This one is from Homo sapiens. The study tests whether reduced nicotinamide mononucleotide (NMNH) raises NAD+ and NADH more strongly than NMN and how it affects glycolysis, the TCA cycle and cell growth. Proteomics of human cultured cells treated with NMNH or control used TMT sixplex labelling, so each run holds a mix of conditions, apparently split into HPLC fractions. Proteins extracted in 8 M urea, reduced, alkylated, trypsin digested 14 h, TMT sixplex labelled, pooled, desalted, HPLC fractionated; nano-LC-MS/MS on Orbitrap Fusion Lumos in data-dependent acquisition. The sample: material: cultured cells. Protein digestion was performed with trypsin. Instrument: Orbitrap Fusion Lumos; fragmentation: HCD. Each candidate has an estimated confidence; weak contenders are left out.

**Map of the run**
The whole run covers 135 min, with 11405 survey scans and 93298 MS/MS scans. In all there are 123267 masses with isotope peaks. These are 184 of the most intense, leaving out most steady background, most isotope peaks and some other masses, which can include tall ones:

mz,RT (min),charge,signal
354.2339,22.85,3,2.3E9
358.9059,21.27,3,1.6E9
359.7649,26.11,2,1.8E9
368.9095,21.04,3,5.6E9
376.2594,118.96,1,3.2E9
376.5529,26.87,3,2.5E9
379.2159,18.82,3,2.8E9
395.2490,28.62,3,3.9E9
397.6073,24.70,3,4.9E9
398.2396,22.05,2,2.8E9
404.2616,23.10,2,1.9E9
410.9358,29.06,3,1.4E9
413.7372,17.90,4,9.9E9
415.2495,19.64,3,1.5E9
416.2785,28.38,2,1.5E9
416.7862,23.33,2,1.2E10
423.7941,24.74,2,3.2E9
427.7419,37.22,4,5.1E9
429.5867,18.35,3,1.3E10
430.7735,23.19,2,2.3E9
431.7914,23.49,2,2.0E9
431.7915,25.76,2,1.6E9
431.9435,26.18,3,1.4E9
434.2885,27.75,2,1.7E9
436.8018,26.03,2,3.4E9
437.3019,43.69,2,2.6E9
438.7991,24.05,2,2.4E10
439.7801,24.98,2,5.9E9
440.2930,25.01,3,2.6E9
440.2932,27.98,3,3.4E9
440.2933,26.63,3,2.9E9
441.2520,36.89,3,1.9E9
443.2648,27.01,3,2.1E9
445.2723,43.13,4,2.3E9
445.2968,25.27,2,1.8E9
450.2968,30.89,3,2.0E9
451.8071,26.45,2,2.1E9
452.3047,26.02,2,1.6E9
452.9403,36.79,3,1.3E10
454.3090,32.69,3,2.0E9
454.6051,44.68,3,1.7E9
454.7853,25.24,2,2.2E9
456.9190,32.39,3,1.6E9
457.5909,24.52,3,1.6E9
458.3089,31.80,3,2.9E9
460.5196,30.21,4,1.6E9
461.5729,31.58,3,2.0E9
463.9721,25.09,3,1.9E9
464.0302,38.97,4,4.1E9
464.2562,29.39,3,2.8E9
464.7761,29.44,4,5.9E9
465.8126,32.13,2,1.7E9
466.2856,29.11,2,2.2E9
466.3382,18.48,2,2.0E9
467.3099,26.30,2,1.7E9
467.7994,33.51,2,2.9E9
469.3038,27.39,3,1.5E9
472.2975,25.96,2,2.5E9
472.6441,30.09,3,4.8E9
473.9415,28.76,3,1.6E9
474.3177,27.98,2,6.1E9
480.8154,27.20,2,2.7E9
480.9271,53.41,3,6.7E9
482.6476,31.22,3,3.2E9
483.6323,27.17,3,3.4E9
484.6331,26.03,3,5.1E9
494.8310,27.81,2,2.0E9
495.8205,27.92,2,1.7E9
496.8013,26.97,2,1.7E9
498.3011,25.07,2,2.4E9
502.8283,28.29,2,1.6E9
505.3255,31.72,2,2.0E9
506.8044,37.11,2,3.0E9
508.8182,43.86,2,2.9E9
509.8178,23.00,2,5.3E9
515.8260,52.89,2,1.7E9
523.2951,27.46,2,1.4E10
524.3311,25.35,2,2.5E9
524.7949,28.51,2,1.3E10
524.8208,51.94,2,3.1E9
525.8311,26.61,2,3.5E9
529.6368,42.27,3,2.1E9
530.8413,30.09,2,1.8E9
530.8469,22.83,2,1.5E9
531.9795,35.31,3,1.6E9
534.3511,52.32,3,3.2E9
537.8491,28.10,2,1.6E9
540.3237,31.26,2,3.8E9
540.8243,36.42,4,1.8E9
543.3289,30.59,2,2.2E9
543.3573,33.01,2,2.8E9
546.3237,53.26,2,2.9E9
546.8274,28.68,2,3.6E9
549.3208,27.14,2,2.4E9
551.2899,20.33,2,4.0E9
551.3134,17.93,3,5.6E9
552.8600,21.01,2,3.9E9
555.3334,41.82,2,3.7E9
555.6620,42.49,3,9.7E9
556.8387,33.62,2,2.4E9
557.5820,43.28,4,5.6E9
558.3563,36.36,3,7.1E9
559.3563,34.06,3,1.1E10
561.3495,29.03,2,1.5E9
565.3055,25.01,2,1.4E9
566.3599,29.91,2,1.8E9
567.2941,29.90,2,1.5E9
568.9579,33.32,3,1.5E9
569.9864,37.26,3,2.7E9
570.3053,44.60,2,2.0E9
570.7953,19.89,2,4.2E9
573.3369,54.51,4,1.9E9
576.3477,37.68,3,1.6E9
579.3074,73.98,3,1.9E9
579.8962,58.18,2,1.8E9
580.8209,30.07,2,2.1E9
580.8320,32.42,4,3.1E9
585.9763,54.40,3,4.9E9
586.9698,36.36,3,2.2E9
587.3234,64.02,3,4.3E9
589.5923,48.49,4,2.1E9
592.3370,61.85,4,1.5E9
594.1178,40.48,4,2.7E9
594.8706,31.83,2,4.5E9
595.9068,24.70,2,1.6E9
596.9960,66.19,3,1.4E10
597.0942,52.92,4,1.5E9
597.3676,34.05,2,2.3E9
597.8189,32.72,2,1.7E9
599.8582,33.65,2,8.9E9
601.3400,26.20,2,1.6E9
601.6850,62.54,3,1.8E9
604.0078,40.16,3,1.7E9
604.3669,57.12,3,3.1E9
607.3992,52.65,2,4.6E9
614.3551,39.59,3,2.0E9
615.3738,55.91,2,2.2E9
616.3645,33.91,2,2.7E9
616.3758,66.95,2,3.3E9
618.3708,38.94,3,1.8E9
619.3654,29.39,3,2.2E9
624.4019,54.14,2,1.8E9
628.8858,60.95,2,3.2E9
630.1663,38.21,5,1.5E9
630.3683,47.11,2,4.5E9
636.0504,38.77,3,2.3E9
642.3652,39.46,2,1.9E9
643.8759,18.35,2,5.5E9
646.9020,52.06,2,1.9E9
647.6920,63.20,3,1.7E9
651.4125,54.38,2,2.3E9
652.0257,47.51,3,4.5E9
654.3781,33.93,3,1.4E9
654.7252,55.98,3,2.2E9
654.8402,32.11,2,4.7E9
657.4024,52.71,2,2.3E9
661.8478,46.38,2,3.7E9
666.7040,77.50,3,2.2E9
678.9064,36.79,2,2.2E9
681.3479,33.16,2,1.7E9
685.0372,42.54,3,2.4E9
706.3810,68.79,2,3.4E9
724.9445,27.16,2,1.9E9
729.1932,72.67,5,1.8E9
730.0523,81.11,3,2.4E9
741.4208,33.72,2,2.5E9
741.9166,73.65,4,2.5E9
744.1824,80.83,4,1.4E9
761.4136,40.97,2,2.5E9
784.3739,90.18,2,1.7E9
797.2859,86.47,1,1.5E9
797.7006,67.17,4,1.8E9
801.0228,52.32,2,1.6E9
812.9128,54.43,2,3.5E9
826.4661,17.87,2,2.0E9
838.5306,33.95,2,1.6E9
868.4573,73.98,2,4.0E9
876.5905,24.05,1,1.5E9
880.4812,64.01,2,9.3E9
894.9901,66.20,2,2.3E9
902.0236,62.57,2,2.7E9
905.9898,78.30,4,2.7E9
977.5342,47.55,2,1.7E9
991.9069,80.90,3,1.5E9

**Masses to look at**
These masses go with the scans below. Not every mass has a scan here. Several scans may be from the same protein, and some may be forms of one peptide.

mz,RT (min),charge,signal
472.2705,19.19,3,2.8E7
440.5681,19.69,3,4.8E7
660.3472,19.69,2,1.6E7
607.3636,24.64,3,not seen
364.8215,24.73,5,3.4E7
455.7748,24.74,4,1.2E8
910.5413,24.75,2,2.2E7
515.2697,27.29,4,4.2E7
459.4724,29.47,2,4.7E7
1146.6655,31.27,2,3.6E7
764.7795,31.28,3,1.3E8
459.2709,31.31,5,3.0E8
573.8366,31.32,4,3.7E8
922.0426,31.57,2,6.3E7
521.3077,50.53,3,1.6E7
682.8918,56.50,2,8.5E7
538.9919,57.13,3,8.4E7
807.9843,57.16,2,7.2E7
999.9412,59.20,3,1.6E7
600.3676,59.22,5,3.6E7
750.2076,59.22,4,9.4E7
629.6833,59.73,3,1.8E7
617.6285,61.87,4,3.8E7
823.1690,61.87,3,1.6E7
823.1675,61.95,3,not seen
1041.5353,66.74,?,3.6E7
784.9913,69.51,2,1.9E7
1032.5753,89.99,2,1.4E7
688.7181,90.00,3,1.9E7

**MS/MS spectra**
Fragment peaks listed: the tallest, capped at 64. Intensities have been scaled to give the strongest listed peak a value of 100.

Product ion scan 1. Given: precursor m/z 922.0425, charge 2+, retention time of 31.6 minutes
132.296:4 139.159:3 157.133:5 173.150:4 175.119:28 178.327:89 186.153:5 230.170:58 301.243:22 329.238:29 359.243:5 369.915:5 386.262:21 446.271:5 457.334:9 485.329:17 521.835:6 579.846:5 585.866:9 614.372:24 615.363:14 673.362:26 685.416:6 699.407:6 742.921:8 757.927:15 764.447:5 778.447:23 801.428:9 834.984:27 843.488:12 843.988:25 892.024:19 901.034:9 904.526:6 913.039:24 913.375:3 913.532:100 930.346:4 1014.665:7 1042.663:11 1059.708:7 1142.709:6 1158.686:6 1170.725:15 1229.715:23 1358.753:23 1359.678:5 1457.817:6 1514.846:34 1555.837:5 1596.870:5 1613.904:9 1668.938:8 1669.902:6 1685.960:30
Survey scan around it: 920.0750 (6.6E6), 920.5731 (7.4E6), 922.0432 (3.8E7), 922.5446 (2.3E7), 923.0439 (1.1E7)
Fragment assignments: 175.12 (y1) | 359.24 (y3) | 446.27 (y4) | 673.36 (y6) | 801.43 (y7) | 1158.69 (y8) | 579.85 (y8^2) | 1229.72 (y9) | 615.36 (y9^2) | 1358.75 (y10) | 1457.82 (y11) | 1514.85 (y12) | 757.93 (y12^2) | 329.24 (b1) | 386.26 (b2) | 485.33 (b3) | 614.37 (b4) | 685.42 (b5) | 1042.66 (b6) | 521.84 (b6^2) | 1170.73 (b7) | 585.87 (b7^2) | 699.41 (b9^2) | 742.92 (b10^2) | 778.45 (b11^2) | 1668.94 (b12) | 834.98 (b12^2) | 301.24 (a1) | 457.33 (a3) | 1014.67 (a6) | 913.04 (precursor-18^2) | 913.53 (precursor-17^2) | 230.17 (whole tag)
ID: [+229.1629]-VGVEAK[+229.1629]QP[+15.9949]NSAIR
Assignment confidence: moderate

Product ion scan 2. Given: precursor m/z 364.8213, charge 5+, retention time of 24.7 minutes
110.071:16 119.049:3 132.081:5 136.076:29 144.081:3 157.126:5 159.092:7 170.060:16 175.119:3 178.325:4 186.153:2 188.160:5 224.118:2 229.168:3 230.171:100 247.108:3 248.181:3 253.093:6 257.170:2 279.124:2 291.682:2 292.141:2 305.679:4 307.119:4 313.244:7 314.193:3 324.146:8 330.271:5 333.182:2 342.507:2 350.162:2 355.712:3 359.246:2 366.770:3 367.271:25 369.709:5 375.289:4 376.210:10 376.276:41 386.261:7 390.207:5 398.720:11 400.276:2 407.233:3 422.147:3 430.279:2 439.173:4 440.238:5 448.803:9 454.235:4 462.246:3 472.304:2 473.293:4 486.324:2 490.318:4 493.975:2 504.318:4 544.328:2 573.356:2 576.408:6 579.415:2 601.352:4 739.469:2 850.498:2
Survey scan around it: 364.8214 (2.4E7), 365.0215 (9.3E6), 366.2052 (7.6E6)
Fragment assignments: 376.28 (y1) | 367.27 (y2^2) | 448.80 (y3^2) | 324.15 (b2) | 439.17 (b3) | 398.72 (b4^2) | 504.32 (y4-17^2) | 390.21 (b4-17^2) | 454.24 (b5-17^2) | 601.35 (int. DK[+229.1629]Q) | 110.07 (Imm-H) | 136.08 (Imm-Y) | 159.09 (Imm-W) | 230.17 (whole tag)
ID: WHDK[+229.1629]QYK[+229.1629]K[+229.1629]
Assignment confidence: very high

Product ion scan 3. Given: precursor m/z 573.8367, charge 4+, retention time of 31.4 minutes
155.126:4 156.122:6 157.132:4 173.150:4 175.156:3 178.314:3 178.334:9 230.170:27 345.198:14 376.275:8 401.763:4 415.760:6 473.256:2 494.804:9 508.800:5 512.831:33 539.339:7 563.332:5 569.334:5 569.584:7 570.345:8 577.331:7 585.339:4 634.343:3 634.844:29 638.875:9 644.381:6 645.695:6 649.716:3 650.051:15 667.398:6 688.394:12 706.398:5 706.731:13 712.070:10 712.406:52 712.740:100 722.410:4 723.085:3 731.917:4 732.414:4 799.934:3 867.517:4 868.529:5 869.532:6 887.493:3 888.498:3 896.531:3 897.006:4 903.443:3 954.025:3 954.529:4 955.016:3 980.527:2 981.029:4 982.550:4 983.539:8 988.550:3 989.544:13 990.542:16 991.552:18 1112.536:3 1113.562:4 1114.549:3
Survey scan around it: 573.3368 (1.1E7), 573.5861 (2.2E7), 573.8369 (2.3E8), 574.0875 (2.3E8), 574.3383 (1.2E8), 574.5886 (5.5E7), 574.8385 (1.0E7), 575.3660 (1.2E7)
Fragment assignments: 376.28 (y1) | 539.34 (y2) | 667.40 (y3) | 512.83 (y4^2) | 570.35 (y5^2) | 638.88 (y6^2) | 731.92 (y7^2) | 650.05 (y9^3) | 345.20 (b1) | 473.26 (b2) | 415.76 (b3^2) | 508.80 (b4^2) | 577.33 (b5^2) | 634.84 (b6^2) | 585.34 (b8^3) | 569.33 (precursor-18^4) | 569.58 (precursor-17^4) | 230.17 (whole tag) | 732.41 (y7^2 13C)
ID: [+229.1629]-DQK[+229.1629]WHDK[+229.1629]QYK[+229.1629]
Assignment confidence: very high

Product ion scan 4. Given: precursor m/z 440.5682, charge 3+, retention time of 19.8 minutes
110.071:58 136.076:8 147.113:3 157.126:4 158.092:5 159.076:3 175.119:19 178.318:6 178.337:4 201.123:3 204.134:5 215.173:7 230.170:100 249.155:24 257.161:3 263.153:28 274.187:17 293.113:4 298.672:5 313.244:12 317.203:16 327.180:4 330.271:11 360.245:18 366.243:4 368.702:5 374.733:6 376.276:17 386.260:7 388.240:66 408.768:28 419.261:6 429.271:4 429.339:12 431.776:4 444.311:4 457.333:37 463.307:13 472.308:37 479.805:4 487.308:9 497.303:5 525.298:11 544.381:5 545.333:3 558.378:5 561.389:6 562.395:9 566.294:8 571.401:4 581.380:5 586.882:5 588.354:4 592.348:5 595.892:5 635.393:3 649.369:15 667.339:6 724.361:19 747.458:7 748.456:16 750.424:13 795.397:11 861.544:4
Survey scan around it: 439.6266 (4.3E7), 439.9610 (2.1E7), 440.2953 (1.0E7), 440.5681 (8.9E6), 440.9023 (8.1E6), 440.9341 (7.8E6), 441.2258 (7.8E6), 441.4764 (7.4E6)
Fragment assignments: 175.12 (y1) | 274.19 (y2) | 566.29 (y4) | 667.34 (y5) | 724.36 (y6) | 795.40 (y7) | 317.20 (b1) | 388.24 (b2) | 525.30 (b3) | 263.15 (b3^2) | 298.67 (b4^2) | 327.18 (b5^2) | 158.09 (y1-17) | 257.16 (y2-17) | 368.70 (b6-18^2) | 360.25 (a2) | 497.30 (a3) | 110.07 (Imm-H) | 136.08 (Imm-Y) | 230.17 (whole tag)
ID: [+229.1629]-SAHAGTYEVR
Assignment confidence: very high

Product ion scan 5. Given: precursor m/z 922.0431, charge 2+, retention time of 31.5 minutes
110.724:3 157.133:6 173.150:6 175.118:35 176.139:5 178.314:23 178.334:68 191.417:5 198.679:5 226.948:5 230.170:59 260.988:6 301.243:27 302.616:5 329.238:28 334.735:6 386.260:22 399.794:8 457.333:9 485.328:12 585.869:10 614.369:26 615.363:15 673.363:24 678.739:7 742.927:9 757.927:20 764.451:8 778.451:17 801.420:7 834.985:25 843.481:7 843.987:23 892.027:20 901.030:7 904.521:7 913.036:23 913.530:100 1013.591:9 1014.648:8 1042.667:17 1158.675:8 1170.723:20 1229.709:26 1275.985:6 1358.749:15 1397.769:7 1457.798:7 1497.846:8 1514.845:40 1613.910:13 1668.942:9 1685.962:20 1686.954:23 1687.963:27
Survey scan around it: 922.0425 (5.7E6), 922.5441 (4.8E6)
Fragment assignments: 175.12 (y1) | 673.36 (y6) | 801.42 (y7) | 1158.68 (y8) | 1229.71 (y9) | 615.36 (y9^2) | 1358.75 (y10) | 1514.85 (y12) | 757.93 (y12^2) | 329.24 (b1) | 386.26 (b2) | 485.33 (b3) | 614.37 (b4) | 1042.67 (b6) | 1170.72 (b7) | 585.87 (b7^2) | 742.93 (b10^2) | 778.45 (b11^2) | 834.99 (b12^2) | 301.24 (a1) | 457.33 (a3) | 913.04 (precursor-18^2) | 913.53 (precursor-17^2) | 230.17 (whole tag)
ID: [+229.1629]-VGVEAK[+229.1629]QP[+15.9949]NSAIR
Assignment confidence: moderate

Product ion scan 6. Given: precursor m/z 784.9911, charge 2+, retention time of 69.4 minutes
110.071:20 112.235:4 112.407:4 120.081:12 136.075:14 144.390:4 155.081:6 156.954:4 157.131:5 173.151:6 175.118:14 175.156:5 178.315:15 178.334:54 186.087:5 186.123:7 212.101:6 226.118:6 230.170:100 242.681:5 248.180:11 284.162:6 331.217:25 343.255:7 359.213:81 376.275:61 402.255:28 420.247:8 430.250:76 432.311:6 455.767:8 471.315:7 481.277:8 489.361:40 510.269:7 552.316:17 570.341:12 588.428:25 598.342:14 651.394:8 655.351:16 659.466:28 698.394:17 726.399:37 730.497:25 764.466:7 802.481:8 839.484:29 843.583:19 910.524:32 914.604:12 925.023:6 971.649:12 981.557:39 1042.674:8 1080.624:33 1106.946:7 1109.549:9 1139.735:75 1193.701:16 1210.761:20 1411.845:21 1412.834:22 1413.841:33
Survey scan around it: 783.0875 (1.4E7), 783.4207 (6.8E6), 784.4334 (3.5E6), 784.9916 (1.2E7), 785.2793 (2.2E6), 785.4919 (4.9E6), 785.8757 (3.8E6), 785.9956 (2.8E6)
Fragment assignments: 376.28 (y1) | 489.36 (y2) | 588.43 (y3) | 659.47 (y4) | 730.50 (y5) | 843.58 (y6) | 971.65 (y8) | 1042.67 (y9) | 1139.74 (y10) | 1210.76 (y11) | 359.21 (b1) | 430.25 (b2) | 598.34 (b4) | 726.40 (b6) | 839.48 (b7) | 910.52 (b8) | 981.56 (b9) | 1080.62 (b10) | 1193.70 (b11) | 331.22 (a1) | 402.26 (a2) | 570.34 (a4) | 226.12 (int. PAG) | 481.28 (int. PAGALA) | 230.17 (whole tag)
ID: [+229.1629]-EAPAGALAAVLK[+229.1629]
Assignment confidence: very high

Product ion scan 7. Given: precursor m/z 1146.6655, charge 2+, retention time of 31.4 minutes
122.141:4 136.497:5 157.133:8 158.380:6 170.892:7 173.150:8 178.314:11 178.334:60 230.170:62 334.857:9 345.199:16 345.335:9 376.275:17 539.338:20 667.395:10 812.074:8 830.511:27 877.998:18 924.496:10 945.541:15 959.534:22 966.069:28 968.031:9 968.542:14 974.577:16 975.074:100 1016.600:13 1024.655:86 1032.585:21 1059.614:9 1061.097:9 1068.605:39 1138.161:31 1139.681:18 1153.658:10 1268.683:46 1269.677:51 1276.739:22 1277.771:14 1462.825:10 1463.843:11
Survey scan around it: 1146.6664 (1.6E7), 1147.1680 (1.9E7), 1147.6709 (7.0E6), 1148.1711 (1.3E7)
Same neutral mass as scan 3, at another charge and at about the same time. Recurring here: scan 3's b1, y1, y2 and y3.
Fragment assignments: 376.28 (y1) | 539.34 (y2) | 667.40 (y3) | 1024.66 (y4) | 1139.68 (y5) | 1276.74 (y6) | 1462.83 (y7) | 974.58 (y9^2) | 345.20 (b1) | 830.51 (b3) | 1016.60 (b4) | 1153.66 (b5) | 1268.68 (b6) | 966.07 (y9-17^2) | 1138.16 (precursor-17^2) | 230.17 (whole tag) | 1269.68 (b6 13C)
ID: [+229.1629]-DQK[+229.1629]WHDK[+229.1629]QYK[+229.1629]
Assignment confidence: very high

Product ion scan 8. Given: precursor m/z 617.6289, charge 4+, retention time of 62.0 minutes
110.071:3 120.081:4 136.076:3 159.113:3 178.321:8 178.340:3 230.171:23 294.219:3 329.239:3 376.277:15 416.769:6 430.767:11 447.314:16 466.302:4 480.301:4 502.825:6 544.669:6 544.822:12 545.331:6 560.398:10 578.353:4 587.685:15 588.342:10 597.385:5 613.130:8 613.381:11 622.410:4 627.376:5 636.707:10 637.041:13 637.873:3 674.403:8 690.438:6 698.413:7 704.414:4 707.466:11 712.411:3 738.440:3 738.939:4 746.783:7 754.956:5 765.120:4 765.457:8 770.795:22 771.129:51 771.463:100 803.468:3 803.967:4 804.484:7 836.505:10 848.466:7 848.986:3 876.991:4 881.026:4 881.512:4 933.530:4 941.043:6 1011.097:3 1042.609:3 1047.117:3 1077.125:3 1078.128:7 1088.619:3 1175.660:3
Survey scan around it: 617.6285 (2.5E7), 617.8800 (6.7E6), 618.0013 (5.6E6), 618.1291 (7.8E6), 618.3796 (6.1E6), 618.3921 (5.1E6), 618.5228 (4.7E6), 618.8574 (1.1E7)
Fragment assignments: 376.28 (y1) | 447.31 (y2) | 560.40 (y3) | 707.47 (y4) | 836.51 (y5) | 597.39 (y6^2) | 690.44 (y8^2) | 754.96 (y9^2) | 804.48 (y10^2) | 941.04 (y13^2) | 294.22 (b1^2) | 430.77 (b4^2) | 480.30 (b5^2) | 544.82 (b6^2) | 1175.66 (b7) | 588.34 (b7^2) | 637.87 (b8^2) | 544.67 (b9^3) | 881.03 (b10^2) | 587.69 (b10^3) | 636.71 (b11^3) | 1011.10 (b12^2) | 674.40 (b12^3) | 613.13 (precursor-18^4) | 613.38 (precursor-17^4) | 120.08 (Imm-F) | 230.17 (whole tag) | 637.04 (b11^3 13C)
ID: [+229.1629]-K[+229.1629]GSEVESVK[+229.1629]EFLAK[+229.1629]
Assignment confidence: very high

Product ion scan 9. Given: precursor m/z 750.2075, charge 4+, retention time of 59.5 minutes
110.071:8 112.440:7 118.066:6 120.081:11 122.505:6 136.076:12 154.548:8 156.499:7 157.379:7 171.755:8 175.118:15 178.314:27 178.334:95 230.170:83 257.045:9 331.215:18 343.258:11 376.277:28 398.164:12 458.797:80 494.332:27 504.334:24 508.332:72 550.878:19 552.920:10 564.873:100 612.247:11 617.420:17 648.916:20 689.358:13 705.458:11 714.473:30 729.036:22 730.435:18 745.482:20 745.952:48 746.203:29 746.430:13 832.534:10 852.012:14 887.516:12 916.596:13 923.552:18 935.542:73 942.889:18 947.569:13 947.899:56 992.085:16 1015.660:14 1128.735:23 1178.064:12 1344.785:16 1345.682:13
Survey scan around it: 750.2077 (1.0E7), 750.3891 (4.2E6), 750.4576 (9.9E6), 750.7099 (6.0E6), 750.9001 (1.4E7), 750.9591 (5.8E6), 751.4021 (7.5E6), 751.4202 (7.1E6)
Fragment assignments: 376.28 (y1) | 504.33 (y2) | 617.42 (y3) | 745.48 (y4) | 730.44 (y8^2) | 935.54 (y12^2) | 992.09 (y13^2) | 331.22 (b1) | 916.60 (b4) | 458.80 (b4^2) | 1015.66 (b5) | 508.33 (b5^2) | 1128.74 (b6) | 564.87 (b6^2) | 648.92 (b8^2) | 705.46 (b9^2) | 745.95 (precursor-17^4) | 230.17 (whole tag) | 746.20 (precursor-17^4 13C)
ID: [+229.1629]-TVK[+229.1629]EVLPALENNK[+229.1629]EQIQK[+229.1629]
Assignment confidence: very high

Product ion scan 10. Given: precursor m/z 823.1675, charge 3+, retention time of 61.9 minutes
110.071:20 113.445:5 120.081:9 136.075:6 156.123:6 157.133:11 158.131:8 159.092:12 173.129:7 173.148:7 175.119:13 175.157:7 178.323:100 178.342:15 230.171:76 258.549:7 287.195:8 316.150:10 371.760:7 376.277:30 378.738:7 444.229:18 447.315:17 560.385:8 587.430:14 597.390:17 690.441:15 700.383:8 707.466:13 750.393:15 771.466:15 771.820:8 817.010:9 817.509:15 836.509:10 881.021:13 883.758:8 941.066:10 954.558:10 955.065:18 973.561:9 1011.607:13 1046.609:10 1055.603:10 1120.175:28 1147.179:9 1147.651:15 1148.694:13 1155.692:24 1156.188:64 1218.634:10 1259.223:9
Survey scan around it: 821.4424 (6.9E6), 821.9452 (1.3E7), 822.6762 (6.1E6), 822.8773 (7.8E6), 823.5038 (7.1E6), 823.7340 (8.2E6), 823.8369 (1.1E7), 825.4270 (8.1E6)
The same neutral mass as scan 8, in a different charge state and at about the same time. The peaks in common include scan 8's b10^2, y1, y2, y4, y5, y6^2 and y8^2.
Fragment assignments: 376.28 (y1) | 447.32 (y2) | 707.47 (y4) | 836.51 (y5) | 597.39 (y6^2) | 690.44 (y8^2) | 587.43 (b1) | 881.02 (b10^2) | 954.56 (b11^2) | 1046.61 (b13^2) | 316.15 (int. SEV) | 120.08 (Imm-F) | 230.17 (whole tag) | 955.07 (b11^2 13C)
ID: [+229.1629]-K[+229.1629]GSEVESVK[+229.1629]EFLAK[+229.1629]
Assignment confidence: very high

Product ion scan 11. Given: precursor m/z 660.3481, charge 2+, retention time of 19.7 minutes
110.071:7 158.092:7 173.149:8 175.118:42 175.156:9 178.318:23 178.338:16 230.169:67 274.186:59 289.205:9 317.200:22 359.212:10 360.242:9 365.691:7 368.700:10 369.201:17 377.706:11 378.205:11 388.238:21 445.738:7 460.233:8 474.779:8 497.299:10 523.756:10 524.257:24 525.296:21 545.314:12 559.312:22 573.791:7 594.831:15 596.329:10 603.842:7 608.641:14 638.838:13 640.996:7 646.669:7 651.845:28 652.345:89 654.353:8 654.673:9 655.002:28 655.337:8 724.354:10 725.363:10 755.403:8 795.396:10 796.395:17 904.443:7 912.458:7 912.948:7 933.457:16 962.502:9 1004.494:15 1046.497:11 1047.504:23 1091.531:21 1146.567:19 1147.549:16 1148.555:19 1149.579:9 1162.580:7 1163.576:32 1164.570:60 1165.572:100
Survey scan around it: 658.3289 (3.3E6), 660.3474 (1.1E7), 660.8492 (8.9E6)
Same neutral mass as scan 4, at another charge and at about the same time. Recurring here: that scan's b1, b2, b3, y1, y2, y6 and y7.
Fragment assignments: 175.12 (y1) | 274.19 (y2) | 724.35 (y6) | 795.40 (y7) | 317.20 (b1) | 388.24 (b2) | 525.30 (b3) | 596.33 (b4) | 377.71 (b6^2) | 1046.50 (b8) | 523.76 (b8^2) | 158.09 (y1-17) | 368.70 (b6-18^2) | 289.21 (a1) | 360.24 (a2) | 497.30 (a3) | 110.07 (Imm-H) | 230.17 (whole tag)
ID: [+229.1629]-SAHAGTYEVR
Assignment confidence: very high

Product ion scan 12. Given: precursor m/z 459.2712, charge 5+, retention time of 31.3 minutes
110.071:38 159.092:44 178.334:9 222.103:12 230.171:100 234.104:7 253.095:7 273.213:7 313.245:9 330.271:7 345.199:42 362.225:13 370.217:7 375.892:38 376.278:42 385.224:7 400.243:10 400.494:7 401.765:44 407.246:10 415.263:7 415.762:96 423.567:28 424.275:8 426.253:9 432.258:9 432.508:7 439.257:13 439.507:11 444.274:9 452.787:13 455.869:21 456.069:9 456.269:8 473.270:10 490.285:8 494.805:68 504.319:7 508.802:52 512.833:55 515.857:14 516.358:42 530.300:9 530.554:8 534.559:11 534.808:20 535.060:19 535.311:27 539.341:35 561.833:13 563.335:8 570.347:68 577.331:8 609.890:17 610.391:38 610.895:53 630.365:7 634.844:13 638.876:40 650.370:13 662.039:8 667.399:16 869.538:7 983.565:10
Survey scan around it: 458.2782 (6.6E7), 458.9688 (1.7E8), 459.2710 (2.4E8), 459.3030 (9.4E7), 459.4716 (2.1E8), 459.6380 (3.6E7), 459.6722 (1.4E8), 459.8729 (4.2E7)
Same neutral mass as scan 3, in a different charge state and at about the same time. Recurring here: that scan's b5^2, b6^2, y1, y2, y3, y4^2, y5^2 and y6^2.
Fragment assignments: 376.28 (y1) | 539.34 (y2) | 667.40 (y3) | 512.83 (y4^2) | 570.35 (y5^2) | 638.88 (y6^2) | 426.25 (y6^3) | 345.20 (b1) | 415.76 (b3^2) | 508.80 (b4^2) | 577.33 (b5^2) | 385.22 (b5^3) | 634.84 (b6^2) | 423.57 (b6^3) | 650.37 (y3-17) | 504.32 (y4-17^2) | 561.83 (y5-17^2) | 630.37 (y6-17^2) | 407.25 (b3-17^2) | 455.87 (precursor-17^5) | 253.10 (int. HD) | 110.07 (Imm-H) | 159.09 (Imm-W) | 230.17 (whole tag) | 456.07 (precursor-17^5 13C) | 456.27 (precursor-17^5 13C2)
ID: [+229.1629]-DQK[+229.1629]WHDK[+229.1629]QYK[+229.1629]
Assignment confidence: very high

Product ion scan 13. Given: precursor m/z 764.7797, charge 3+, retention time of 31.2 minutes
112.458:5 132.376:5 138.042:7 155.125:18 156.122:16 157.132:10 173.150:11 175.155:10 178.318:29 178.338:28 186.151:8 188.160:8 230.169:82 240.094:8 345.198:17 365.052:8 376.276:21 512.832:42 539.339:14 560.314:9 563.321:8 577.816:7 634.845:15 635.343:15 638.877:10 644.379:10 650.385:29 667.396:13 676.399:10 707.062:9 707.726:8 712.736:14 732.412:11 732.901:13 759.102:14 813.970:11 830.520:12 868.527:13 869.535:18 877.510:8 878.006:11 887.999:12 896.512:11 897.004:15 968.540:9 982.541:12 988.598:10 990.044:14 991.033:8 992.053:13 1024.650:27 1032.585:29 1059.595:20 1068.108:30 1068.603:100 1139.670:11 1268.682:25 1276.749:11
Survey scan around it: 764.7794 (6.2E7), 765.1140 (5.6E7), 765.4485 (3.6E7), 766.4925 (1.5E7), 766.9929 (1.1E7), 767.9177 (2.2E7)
Same neutral mass as scan 3, in a different charge state and at about the same time. Recurring here: scan 3's b1, b6^2, y1, y2, y3, y4^2 and y6^2.
Fragment assignments: 376.28 (y1) | 539.34 (y2) | 667.40 (y3) | 1024.65 (y4) | 512.83 (y4^2) | 1139.67 (y5) | 1276.75 (y6) | 638.88 (y6^2) | 345.20 (b1) | 830.52 (b3) | 1268.68 (b6) | 634.85 (b6^2) | 877.51 (b8^2) | 759.10 (precursor-17^3) | 230.17 (whole tag) | 635.34 (b6^2 13C) | 878.01 (b8^2 13C)
ID: [+229.1629]-DQK[+229.1629]WHDK[+229.1629]QYK[+229.1629]
Assignment confidence: very high

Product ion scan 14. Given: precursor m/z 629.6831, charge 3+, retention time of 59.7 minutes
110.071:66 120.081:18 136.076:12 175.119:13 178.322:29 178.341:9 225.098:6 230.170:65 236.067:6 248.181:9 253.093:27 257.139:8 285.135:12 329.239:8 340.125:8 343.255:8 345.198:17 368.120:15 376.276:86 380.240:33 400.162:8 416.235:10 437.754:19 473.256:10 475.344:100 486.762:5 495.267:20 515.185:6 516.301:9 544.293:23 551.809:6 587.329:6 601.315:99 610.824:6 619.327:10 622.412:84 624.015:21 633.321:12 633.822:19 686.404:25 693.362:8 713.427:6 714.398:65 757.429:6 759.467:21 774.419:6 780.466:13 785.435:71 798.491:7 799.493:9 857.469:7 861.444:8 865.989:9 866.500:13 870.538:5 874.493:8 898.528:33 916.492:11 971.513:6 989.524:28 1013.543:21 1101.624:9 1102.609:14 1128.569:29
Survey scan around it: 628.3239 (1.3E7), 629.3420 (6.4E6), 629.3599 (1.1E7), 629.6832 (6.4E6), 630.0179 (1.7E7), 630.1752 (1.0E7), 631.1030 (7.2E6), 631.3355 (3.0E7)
Fragment assignments: 376.28 (y1) | 1102.61 (y7) | 551.81 (y7^2) | 587.33 (y8^2) | 345.20 (b1) | 473.26 (b2) | 601.32 (b3) | 714.40 (b4) | 785.44 (b5) | 686.40 (a4) | 624.02 (precursor-17^3) | 230.17 (whole tag)
ID: [+229.1629]-N[+0.9840]QQIARPSQEEK[+229.1629]
Assignment confidence: high

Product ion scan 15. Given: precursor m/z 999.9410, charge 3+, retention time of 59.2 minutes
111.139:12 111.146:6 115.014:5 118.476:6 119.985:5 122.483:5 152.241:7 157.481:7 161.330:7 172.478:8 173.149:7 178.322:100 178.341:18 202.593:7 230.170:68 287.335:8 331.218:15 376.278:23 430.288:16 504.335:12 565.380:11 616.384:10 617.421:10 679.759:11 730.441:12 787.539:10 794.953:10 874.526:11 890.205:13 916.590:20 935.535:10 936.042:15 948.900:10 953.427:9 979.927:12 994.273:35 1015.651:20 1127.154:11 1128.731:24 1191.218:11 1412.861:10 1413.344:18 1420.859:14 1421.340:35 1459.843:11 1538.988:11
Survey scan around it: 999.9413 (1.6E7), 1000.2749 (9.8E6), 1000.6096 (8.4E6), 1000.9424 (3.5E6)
The same neutral mass as scan 9, in a different charge state and at about the same time. The peaks in common include that scan's b4, b5, b6, y1, y2, y3, y8^2 and y12^2.
Fragment assignments: 376.28 (y1) | 504.34 (y2) | 617.42 (y3) | 874.53 (y5) | 616.38 (y6^2) | 1459.84 (y8) | 730.44 (y8^2) | 794.95 (y9^2) | 935.54 (y12^2) | 331.22 (b1) | 430.29 (b2) | 787.54 (b3) | 916.59 (b4) | 1015.65 (b5) | 1128.73 (b6) | 1127.15 (b14^2) | 1191.22 (b15^2) | 994.27 (precursor-17^3) | 230.17 (whole tag) | 936.04 (y12^2 13C)
ID: [+229.1629]-TVK[+229.1629]EVLPALENNK[+229.1629]EQIQK[+229.1629]
Assignment confidence: very high

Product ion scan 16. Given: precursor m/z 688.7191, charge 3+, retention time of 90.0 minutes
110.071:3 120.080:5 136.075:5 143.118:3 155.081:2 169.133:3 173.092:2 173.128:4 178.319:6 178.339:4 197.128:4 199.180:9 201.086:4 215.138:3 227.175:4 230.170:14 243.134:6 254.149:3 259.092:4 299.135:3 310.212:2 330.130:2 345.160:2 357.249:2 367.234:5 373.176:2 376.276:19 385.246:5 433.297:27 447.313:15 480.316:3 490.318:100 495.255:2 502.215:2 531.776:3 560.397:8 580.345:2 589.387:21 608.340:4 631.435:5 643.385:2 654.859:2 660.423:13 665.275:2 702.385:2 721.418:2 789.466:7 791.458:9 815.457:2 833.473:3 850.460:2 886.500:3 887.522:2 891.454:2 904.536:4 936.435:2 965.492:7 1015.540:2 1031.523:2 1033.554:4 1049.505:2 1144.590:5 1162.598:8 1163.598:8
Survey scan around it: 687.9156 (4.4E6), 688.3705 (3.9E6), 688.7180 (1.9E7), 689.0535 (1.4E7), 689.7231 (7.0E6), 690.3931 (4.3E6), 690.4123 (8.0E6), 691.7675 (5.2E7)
Fragment assignments: 376.28 (y1) | 433.30 (y2) | 490.32 (y3) | 589.39 (y4) | 660.42 (y5) | 789.47 (y6) | 702.39 (y12^2) | 227.18 (b2) | 385.25 (b4) | 833.47 (b8) | 1033.55 (b10) | 1162.60 (b11) | 367.23 (b4-18) | 480.32 (b5-18) | 643.39 (b6-18) | 886.50 (b9-18) | 1015.54 (b10-18) | 1144.59 (b11-18) | 199.18 (a2) | 357.25 (a4) | 155.08 (int. TA-18) | 173.09 (int. TA) | 197.13 (int. TI-18) | 201.09 (int. AE) | 215.14 (int. TI) | 243.13 (int. EI) | 259.09 (int. EE) | 330.13 (int. AEE) | 136.08 (Imm-Y) | 230.17 (whole tag) | 1163.60 (b11 13C)
ID: LLGTIYTAAEEIEAVGGK[+229.1629]
Assignment confidence: very high

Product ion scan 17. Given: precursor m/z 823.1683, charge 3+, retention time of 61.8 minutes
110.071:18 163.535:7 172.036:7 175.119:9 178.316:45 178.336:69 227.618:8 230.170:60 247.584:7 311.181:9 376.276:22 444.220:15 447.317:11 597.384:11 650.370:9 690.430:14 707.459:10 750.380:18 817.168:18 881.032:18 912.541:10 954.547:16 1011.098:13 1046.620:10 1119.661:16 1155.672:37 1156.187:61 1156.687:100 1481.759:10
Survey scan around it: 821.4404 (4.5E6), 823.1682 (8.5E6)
The same precursor as scan 10 and at about the same time. Shared peaks include that scan's b10^2, b11^2, b13^2, y1, y2, y4, y6^2 and y8^2.
Fragment assignments: 376.28 (y1) | 447.32 (y2) | 707.46 (y4) | 597.38 (y6^2) | 690.43 (y8^2) | 912.54 (y12^2) | 881.03 (b10^2) | 954.55 (b11^2) | 1011.10 (b12^2) | 1046.62 (b13^2) | 817.17 (precursor-18^3) | 230.17 (whole tag)
ID: [+229.1629]-K[+229.1629]GSEVESVK[+229.1629]EFLAK[+229.1629]
Assignment confidence: very high

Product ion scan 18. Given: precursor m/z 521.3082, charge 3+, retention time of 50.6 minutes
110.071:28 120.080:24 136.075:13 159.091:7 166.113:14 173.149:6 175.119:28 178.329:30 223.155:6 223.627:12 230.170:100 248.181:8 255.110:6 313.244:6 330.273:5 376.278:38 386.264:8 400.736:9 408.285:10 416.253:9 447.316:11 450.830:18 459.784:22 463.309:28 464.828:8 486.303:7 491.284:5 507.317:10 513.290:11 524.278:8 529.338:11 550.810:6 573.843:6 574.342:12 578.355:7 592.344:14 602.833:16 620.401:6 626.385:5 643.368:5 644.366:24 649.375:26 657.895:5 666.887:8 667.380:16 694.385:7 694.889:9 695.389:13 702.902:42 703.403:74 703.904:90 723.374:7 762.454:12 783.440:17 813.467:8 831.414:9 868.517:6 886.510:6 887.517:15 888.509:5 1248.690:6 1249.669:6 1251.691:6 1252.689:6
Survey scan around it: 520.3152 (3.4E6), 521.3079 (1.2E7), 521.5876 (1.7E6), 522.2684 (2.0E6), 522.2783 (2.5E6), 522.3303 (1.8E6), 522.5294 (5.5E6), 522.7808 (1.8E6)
Fragment assignments: 376.28 (y1) | 463.31 (y2) | 592.34 (y3) | 649.38 (y4) | 762.45 (y5) | 459.78 (y6^2) | 573.84 (y8^2) | 416.25 (b1) | 529.34 (b2) | 644.37 (b3) | 400.74 (b4^2) | 223.16 (y2-18^2) | 574.34 (y3-18) | 783.44 (b4-17) | 159.09 (Imm-W) | 230.17 (whole tag)
ID: [+229.1629]-WLDRLGESK[+229.1629]
Assignment confidence: very high

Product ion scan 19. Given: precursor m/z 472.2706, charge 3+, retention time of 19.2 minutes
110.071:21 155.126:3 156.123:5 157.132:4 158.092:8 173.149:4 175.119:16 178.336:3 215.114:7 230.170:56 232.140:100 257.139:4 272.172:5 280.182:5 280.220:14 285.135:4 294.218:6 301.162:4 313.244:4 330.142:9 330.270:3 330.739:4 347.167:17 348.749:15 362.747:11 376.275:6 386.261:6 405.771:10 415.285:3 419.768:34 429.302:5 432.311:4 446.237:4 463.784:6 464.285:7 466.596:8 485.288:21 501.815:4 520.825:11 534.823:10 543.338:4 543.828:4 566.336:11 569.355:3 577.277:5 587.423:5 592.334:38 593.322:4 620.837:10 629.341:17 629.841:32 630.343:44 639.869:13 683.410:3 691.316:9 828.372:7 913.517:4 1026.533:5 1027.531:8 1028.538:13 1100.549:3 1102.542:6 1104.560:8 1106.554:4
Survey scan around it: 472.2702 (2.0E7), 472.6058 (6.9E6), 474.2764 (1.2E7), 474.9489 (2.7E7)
Fragment assignments: 175.12 (y1) | 232.14 (y2) | 347.17 (y3) | 446.24 (y4) | 577.28 (y5) | 691.32 (y6) | 828.37 (y7) | 587.42 (b1) | 294.22 (b1^2) | 362.75 (b2^2) | 419.77 (b3^2) | 485.29 (b4^2) | 534.82 (b5^2) | 592.33 (b6^2) | 158.09 (y1-17) | 215.11 (y2-17) | 330.14 (y3-17) | 466.60 (precursor-17^3) | 110.07 (Imm-H) | 230.17 (whole tag)
ID: [+229.1629]-K[+229.1629]HNMVN[+0.9840]GR
Assignment confidence: very high

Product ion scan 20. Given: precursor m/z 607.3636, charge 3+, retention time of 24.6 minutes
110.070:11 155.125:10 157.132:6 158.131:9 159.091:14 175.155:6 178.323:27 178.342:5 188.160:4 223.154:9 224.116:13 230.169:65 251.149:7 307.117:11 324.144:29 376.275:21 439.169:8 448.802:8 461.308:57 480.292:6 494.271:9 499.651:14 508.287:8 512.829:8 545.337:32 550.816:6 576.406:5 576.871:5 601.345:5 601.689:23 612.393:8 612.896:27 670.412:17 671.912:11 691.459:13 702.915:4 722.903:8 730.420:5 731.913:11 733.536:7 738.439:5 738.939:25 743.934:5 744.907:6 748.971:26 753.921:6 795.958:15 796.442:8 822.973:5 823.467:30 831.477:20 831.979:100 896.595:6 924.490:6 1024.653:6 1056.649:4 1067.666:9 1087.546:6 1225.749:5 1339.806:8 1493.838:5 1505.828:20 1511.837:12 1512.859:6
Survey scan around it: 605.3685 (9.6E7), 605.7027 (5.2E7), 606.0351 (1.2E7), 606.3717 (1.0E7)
The same neutral mass as scan 2, at another charge and at about the same time. The peaks in common include that scan's b2, b3, y1 and y3^2.
Fragment assignments: 376.28 (y1) | 733.54 (y2) | 896.60 (y3) | 448.80 (y3^2) | 1024.65 (y4) | 512.83 (y4^2) | 691.46 (y5^2) | 461.31 (y5^3) | 748.97 (y6^2) | 499.65 (y6^3) | 545.34 (y7^3) | 324.14 (b2) | 439.17 (b3) | 924.49 (b5) | 1087.55 (b6) | 722.90 (b7^2) | 601.69 (precursor-17^3) | 601.35 (int. DK[+229.1629]Q) | 110.07 (Imm-H) | 159.09 (Imm-W) | 230.17 (whole tag)
ID: WHDK[+229.1629]QYK[+229.1629]K[+229.1629]
Assignment confidence: very high

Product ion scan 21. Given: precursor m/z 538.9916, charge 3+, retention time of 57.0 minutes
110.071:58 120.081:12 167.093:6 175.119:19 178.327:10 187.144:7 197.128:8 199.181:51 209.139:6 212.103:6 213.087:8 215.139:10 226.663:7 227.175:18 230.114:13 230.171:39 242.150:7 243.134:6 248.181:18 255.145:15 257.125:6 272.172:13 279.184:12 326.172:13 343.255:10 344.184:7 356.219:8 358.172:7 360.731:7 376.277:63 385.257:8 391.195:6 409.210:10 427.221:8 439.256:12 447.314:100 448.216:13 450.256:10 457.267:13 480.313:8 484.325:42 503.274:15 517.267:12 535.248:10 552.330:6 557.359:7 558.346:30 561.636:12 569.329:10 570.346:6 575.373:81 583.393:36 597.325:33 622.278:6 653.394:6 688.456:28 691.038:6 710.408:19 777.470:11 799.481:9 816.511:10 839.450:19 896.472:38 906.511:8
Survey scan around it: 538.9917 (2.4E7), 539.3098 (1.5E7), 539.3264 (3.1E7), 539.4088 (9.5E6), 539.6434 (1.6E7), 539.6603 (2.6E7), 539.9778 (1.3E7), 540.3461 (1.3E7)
Fragment assignments: 376.28 (y1) | 447.31 (y2) | 575.37 (y3) | 688.46 (y4) | 816.51 (y5) | 227.18 (b2) | 356.22 (b3) | 457.27 (b4) | 570.35 (b5) | 557.36 (y3-18) | 558.35 (y3-17) | 799.48 (y5-17) | 439.26 (b4-18) | 653.39 (b6-18) | 199.18 (a2) | 326.17 (int. IET-18) | 344.18 (int. IET) | 358.17 (int. TQQ) | 230.17 (whole tag)
ID: IIETLTQQLQAK[+229.1629]
Assignment confidence: very high

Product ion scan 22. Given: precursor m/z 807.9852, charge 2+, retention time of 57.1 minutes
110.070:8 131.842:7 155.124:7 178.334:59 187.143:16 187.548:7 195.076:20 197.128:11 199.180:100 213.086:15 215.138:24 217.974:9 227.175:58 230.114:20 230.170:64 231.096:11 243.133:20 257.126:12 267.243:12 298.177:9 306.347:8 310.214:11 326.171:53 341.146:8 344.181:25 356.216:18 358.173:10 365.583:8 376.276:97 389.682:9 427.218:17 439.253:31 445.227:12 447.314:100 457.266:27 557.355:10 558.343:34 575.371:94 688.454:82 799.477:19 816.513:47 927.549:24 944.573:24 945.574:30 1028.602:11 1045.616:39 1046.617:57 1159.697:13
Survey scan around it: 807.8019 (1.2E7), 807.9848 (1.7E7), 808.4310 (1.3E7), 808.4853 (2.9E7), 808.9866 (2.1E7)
Same neutral mass as scan 21, in a different charge state and at about the same time. The peaks in common include scan 21's b2, b3, b4, y1, y2, y3, y4 and y5.
Fragment assignments: 376.28 (y1) | 447.31 (y2) | 575.37 (y3) | 688.45 (y4) | 816.51 (y5) | 944.57 (y6) | 1045.62 (y7) | 227.18 (b2) | 356.22 (b3) | 457.27 (b4) | 558.34 (y3-17) | 927.55 (y6-17) | 1028.60 (y7-17) | 439.25 (b4-18) | 199.18 (a2) | 799.48 (precursor-17^2) | 187.14 (int. TL-28) | 197.13 (int. TL-18) | 213.09 (int. ET-18) | 215.14 (int. TL) | 230.11 (int. TQ) | 231.10 (int. ET) | 243.13 (int. IE) | 257.13 (int. QQ) | 326.17 (int. IET-18) | 344.18 (int. IET) | 358.17 (int. TQQ) | 445.23 (int. ETLT) | 230.17 (whole tag)
ID: IIETLTQQLQAK[+229.1629]
Assignment confidence: very high

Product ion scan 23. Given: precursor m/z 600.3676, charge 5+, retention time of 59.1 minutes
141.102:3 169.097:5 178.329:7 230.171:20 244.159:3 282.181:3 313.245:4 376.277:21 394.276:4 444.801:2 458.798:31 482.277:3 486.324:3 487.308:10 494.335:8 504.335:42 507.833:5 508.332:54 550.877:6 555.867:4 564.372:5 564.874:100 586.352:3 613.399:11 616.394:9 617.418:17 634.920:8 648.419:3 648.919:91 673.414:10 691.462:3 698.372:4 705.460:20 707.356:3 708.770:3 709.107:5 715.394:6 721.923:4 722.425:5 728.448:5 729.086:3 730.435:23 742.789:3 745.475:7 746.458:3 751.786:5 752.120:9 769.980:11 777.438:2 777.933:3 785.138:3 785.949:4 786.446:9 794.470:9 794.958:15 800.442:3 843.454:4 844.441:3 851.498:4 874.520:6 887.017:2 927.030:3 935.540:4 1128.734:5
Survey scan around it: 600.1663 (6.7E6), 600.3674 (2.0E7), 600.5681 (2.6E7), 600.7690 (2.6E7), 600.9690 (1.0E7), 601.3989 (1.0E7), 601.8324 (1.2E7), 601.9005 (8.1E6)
Same neutral mass as scan 15, in a different charge state and at about the same time. Shared peaks include scan 15's y1, y2, y3, y5, y6^2, y8^2, y9^2 and y12^2.
Fragment assignments: 376.28 (y1) | 504.34 (y2) | 617.42 (y3) | 745.48 (y4) | 874.52 (y5) | 616.39 (y6^2) | 673.41 (y7^2) | 730.44 (y8^2) | 794.96 (y9^2) | 851.50 (y10^2) | 887.02 (y11^2) | 935.54 (y12^2) | 394.28 (b3^2) | 458.80 (b4^2) | 508.33 (b5^2) | 1128.73 (b6) | 564.87 (b6^2) | 613.40 (b7^2) | 648.92 (b8^2) | 705.46 (b9^2) | 769.98 (b10^2) | 708.77 (b13^3) | 751.79 (b14^3) | 794.47 (b15^3) | 486.32 (y2-18) | 487.31 (y2-17) | 244.16 (y2-17^2) | 728.45 (y4-17) | 721.92 (y8-17^2) | 785.95 (y9-18^2) | 786.45 (y9-17^2) | 927.03 (y12-17^2) | 555.87 (b6-18^2) | 141.10 (int. PA-28) | 169.10 (int. PA) | 282.18 (int. LPA) | 586.35 (int. NNK[+229.1629]) | 715.39 (int. ENNK[+229.1629]) | 230.17 (whole tag) | 709.11 (b13^3 13C) | 722.43 (y8-17^2 13C) | 752.12 (b14^3 13C)
ID: [+229.1629]-TVK[+229.1629]EVLPALENNK[+229.1629]EQIQK[+229.1629]
Assignment confidence: very high

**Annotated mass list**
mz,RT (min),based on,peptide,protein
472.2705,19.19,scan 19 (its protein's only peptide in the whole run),[+229.1629]-K[+229.1629]HNMVN[+0.9840]GR,QSOX2 (rests on one peptide)
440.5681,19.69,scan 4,[+229.1629]-SAHAGTYEVR,SSR4
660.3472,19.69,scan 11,[+229.1629]-SAHAGTYEVR,SSR4
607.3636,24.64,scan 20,WHDK[+229.1629]QYK[+229.1629]K[+229.1629],RPS23
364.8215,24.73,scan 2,WHDK[+229.1629]QYK[+229.1629]K[+229.1629],RPS23
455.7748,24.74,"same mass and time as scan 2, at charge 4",WHDK[+229.1629]QYK[+229.1629]K[+229.1629],RPS23
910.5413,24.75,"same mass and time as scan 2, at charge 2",WHDK[+229.1629]QYK[+229.1629]K[+229.1629],RPS23
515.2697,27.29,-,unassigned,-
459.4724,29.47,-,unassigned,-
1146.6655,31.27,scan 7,[+229.1629]-DQK[+229.1629]WHDK[+229.1629]QYK[+229.1629],RPS23
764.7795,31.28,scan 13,[+229.1629]-DQK[+229.1629]WHDK[+229.1629]QYK[+229.1629],RPS23
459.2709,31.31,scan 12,[+229.1629]-DQK[+229.1629]WHDK[+229.1629]QYK[+229.1629],RPS23
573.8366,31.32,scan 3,[+229.1629]-DQK[+229.1629]WHDK[+229.1629]QYK[+229.1629],RPS23
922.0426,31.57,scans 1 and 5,[+229.1629]-VGVEAK[+229.1629]QP[+15.9949]NSAIR (uncertain),"RPS23, if the peptide is right"
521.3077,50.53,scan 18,[+229.1629]-WLDRLGESK[+229.1629],METAP2
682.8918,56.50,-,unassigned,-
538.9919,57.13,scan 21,IIETLTQQLQAK[+229.1629],PFDN2
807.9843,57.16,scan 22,IIETLTQQLQAK[+229.1629],PFDN2
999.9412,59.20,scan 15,[+229.1629]-TVK[+229.1629]EVLPALENNK[+229.1629]EQIQK[+229.1629],PFDN2
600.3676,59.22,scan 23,[+229.1629]-TVK[+229.1629]EVLPALENNK[+229.1629]EQIQK[+229.1629],PFDN2
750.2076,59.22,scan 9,[+229.1629]-TVK[+229.1629]EVLPALENNK[+229.1629]EQIQK[+229.1629],PFDN2
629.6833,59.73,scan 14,[+229.1629]-N[+0.9840]QQIARPSQEEK[+229.1629],NCOR1
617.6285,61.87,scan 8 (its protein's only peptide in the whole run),[+229.1629]-K[+229.1629]GSEVESVK[+229.1629]EFLAK[+229.1629],PRKACB (rests on one peptide)
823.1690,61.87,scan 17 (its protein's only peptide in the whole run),[+229.1629]-K[+229.1629]GSEVESVK[+229.1629]EFLAK[+229.1629],PRKACB (rests on one peptide)
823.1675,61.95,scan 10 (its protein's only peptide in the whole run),[+229.1629]-K[+229.1629]GSEVESVK[+229.1629]EFLAK[+229.1629],PRKACB (rests on one peptide)
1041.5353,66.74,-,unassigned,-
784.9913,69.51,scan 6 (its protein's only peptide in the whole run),[+229.1629]-EAPAGALAAVLK[+229.1629],DHPS (rests on one peptide)
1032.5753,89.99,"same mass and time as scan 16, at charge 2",LLGTIYTAAEEIEAVGGK[+229.1629],HSDL2
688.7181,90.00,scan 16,LLGTIYTAAEEIEAVGGK[+229.1629],HSDL2

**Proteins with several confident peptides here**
- Scans 2, 3, 7, 12, 13 and 20: 2 peptides of Small ribosomal subunit protein uS12 (RPS23, P62266). These scans cover residues 19-29 of its 143 residues. Scans 1 and 5 may belong here too.
- Scans 9, 15, 21, 22 and 23: 2 peptides of Prefoldin subunit 2 (PFDN2, Q9UHV9). These scans cover residues 82-111 of its 154 residues.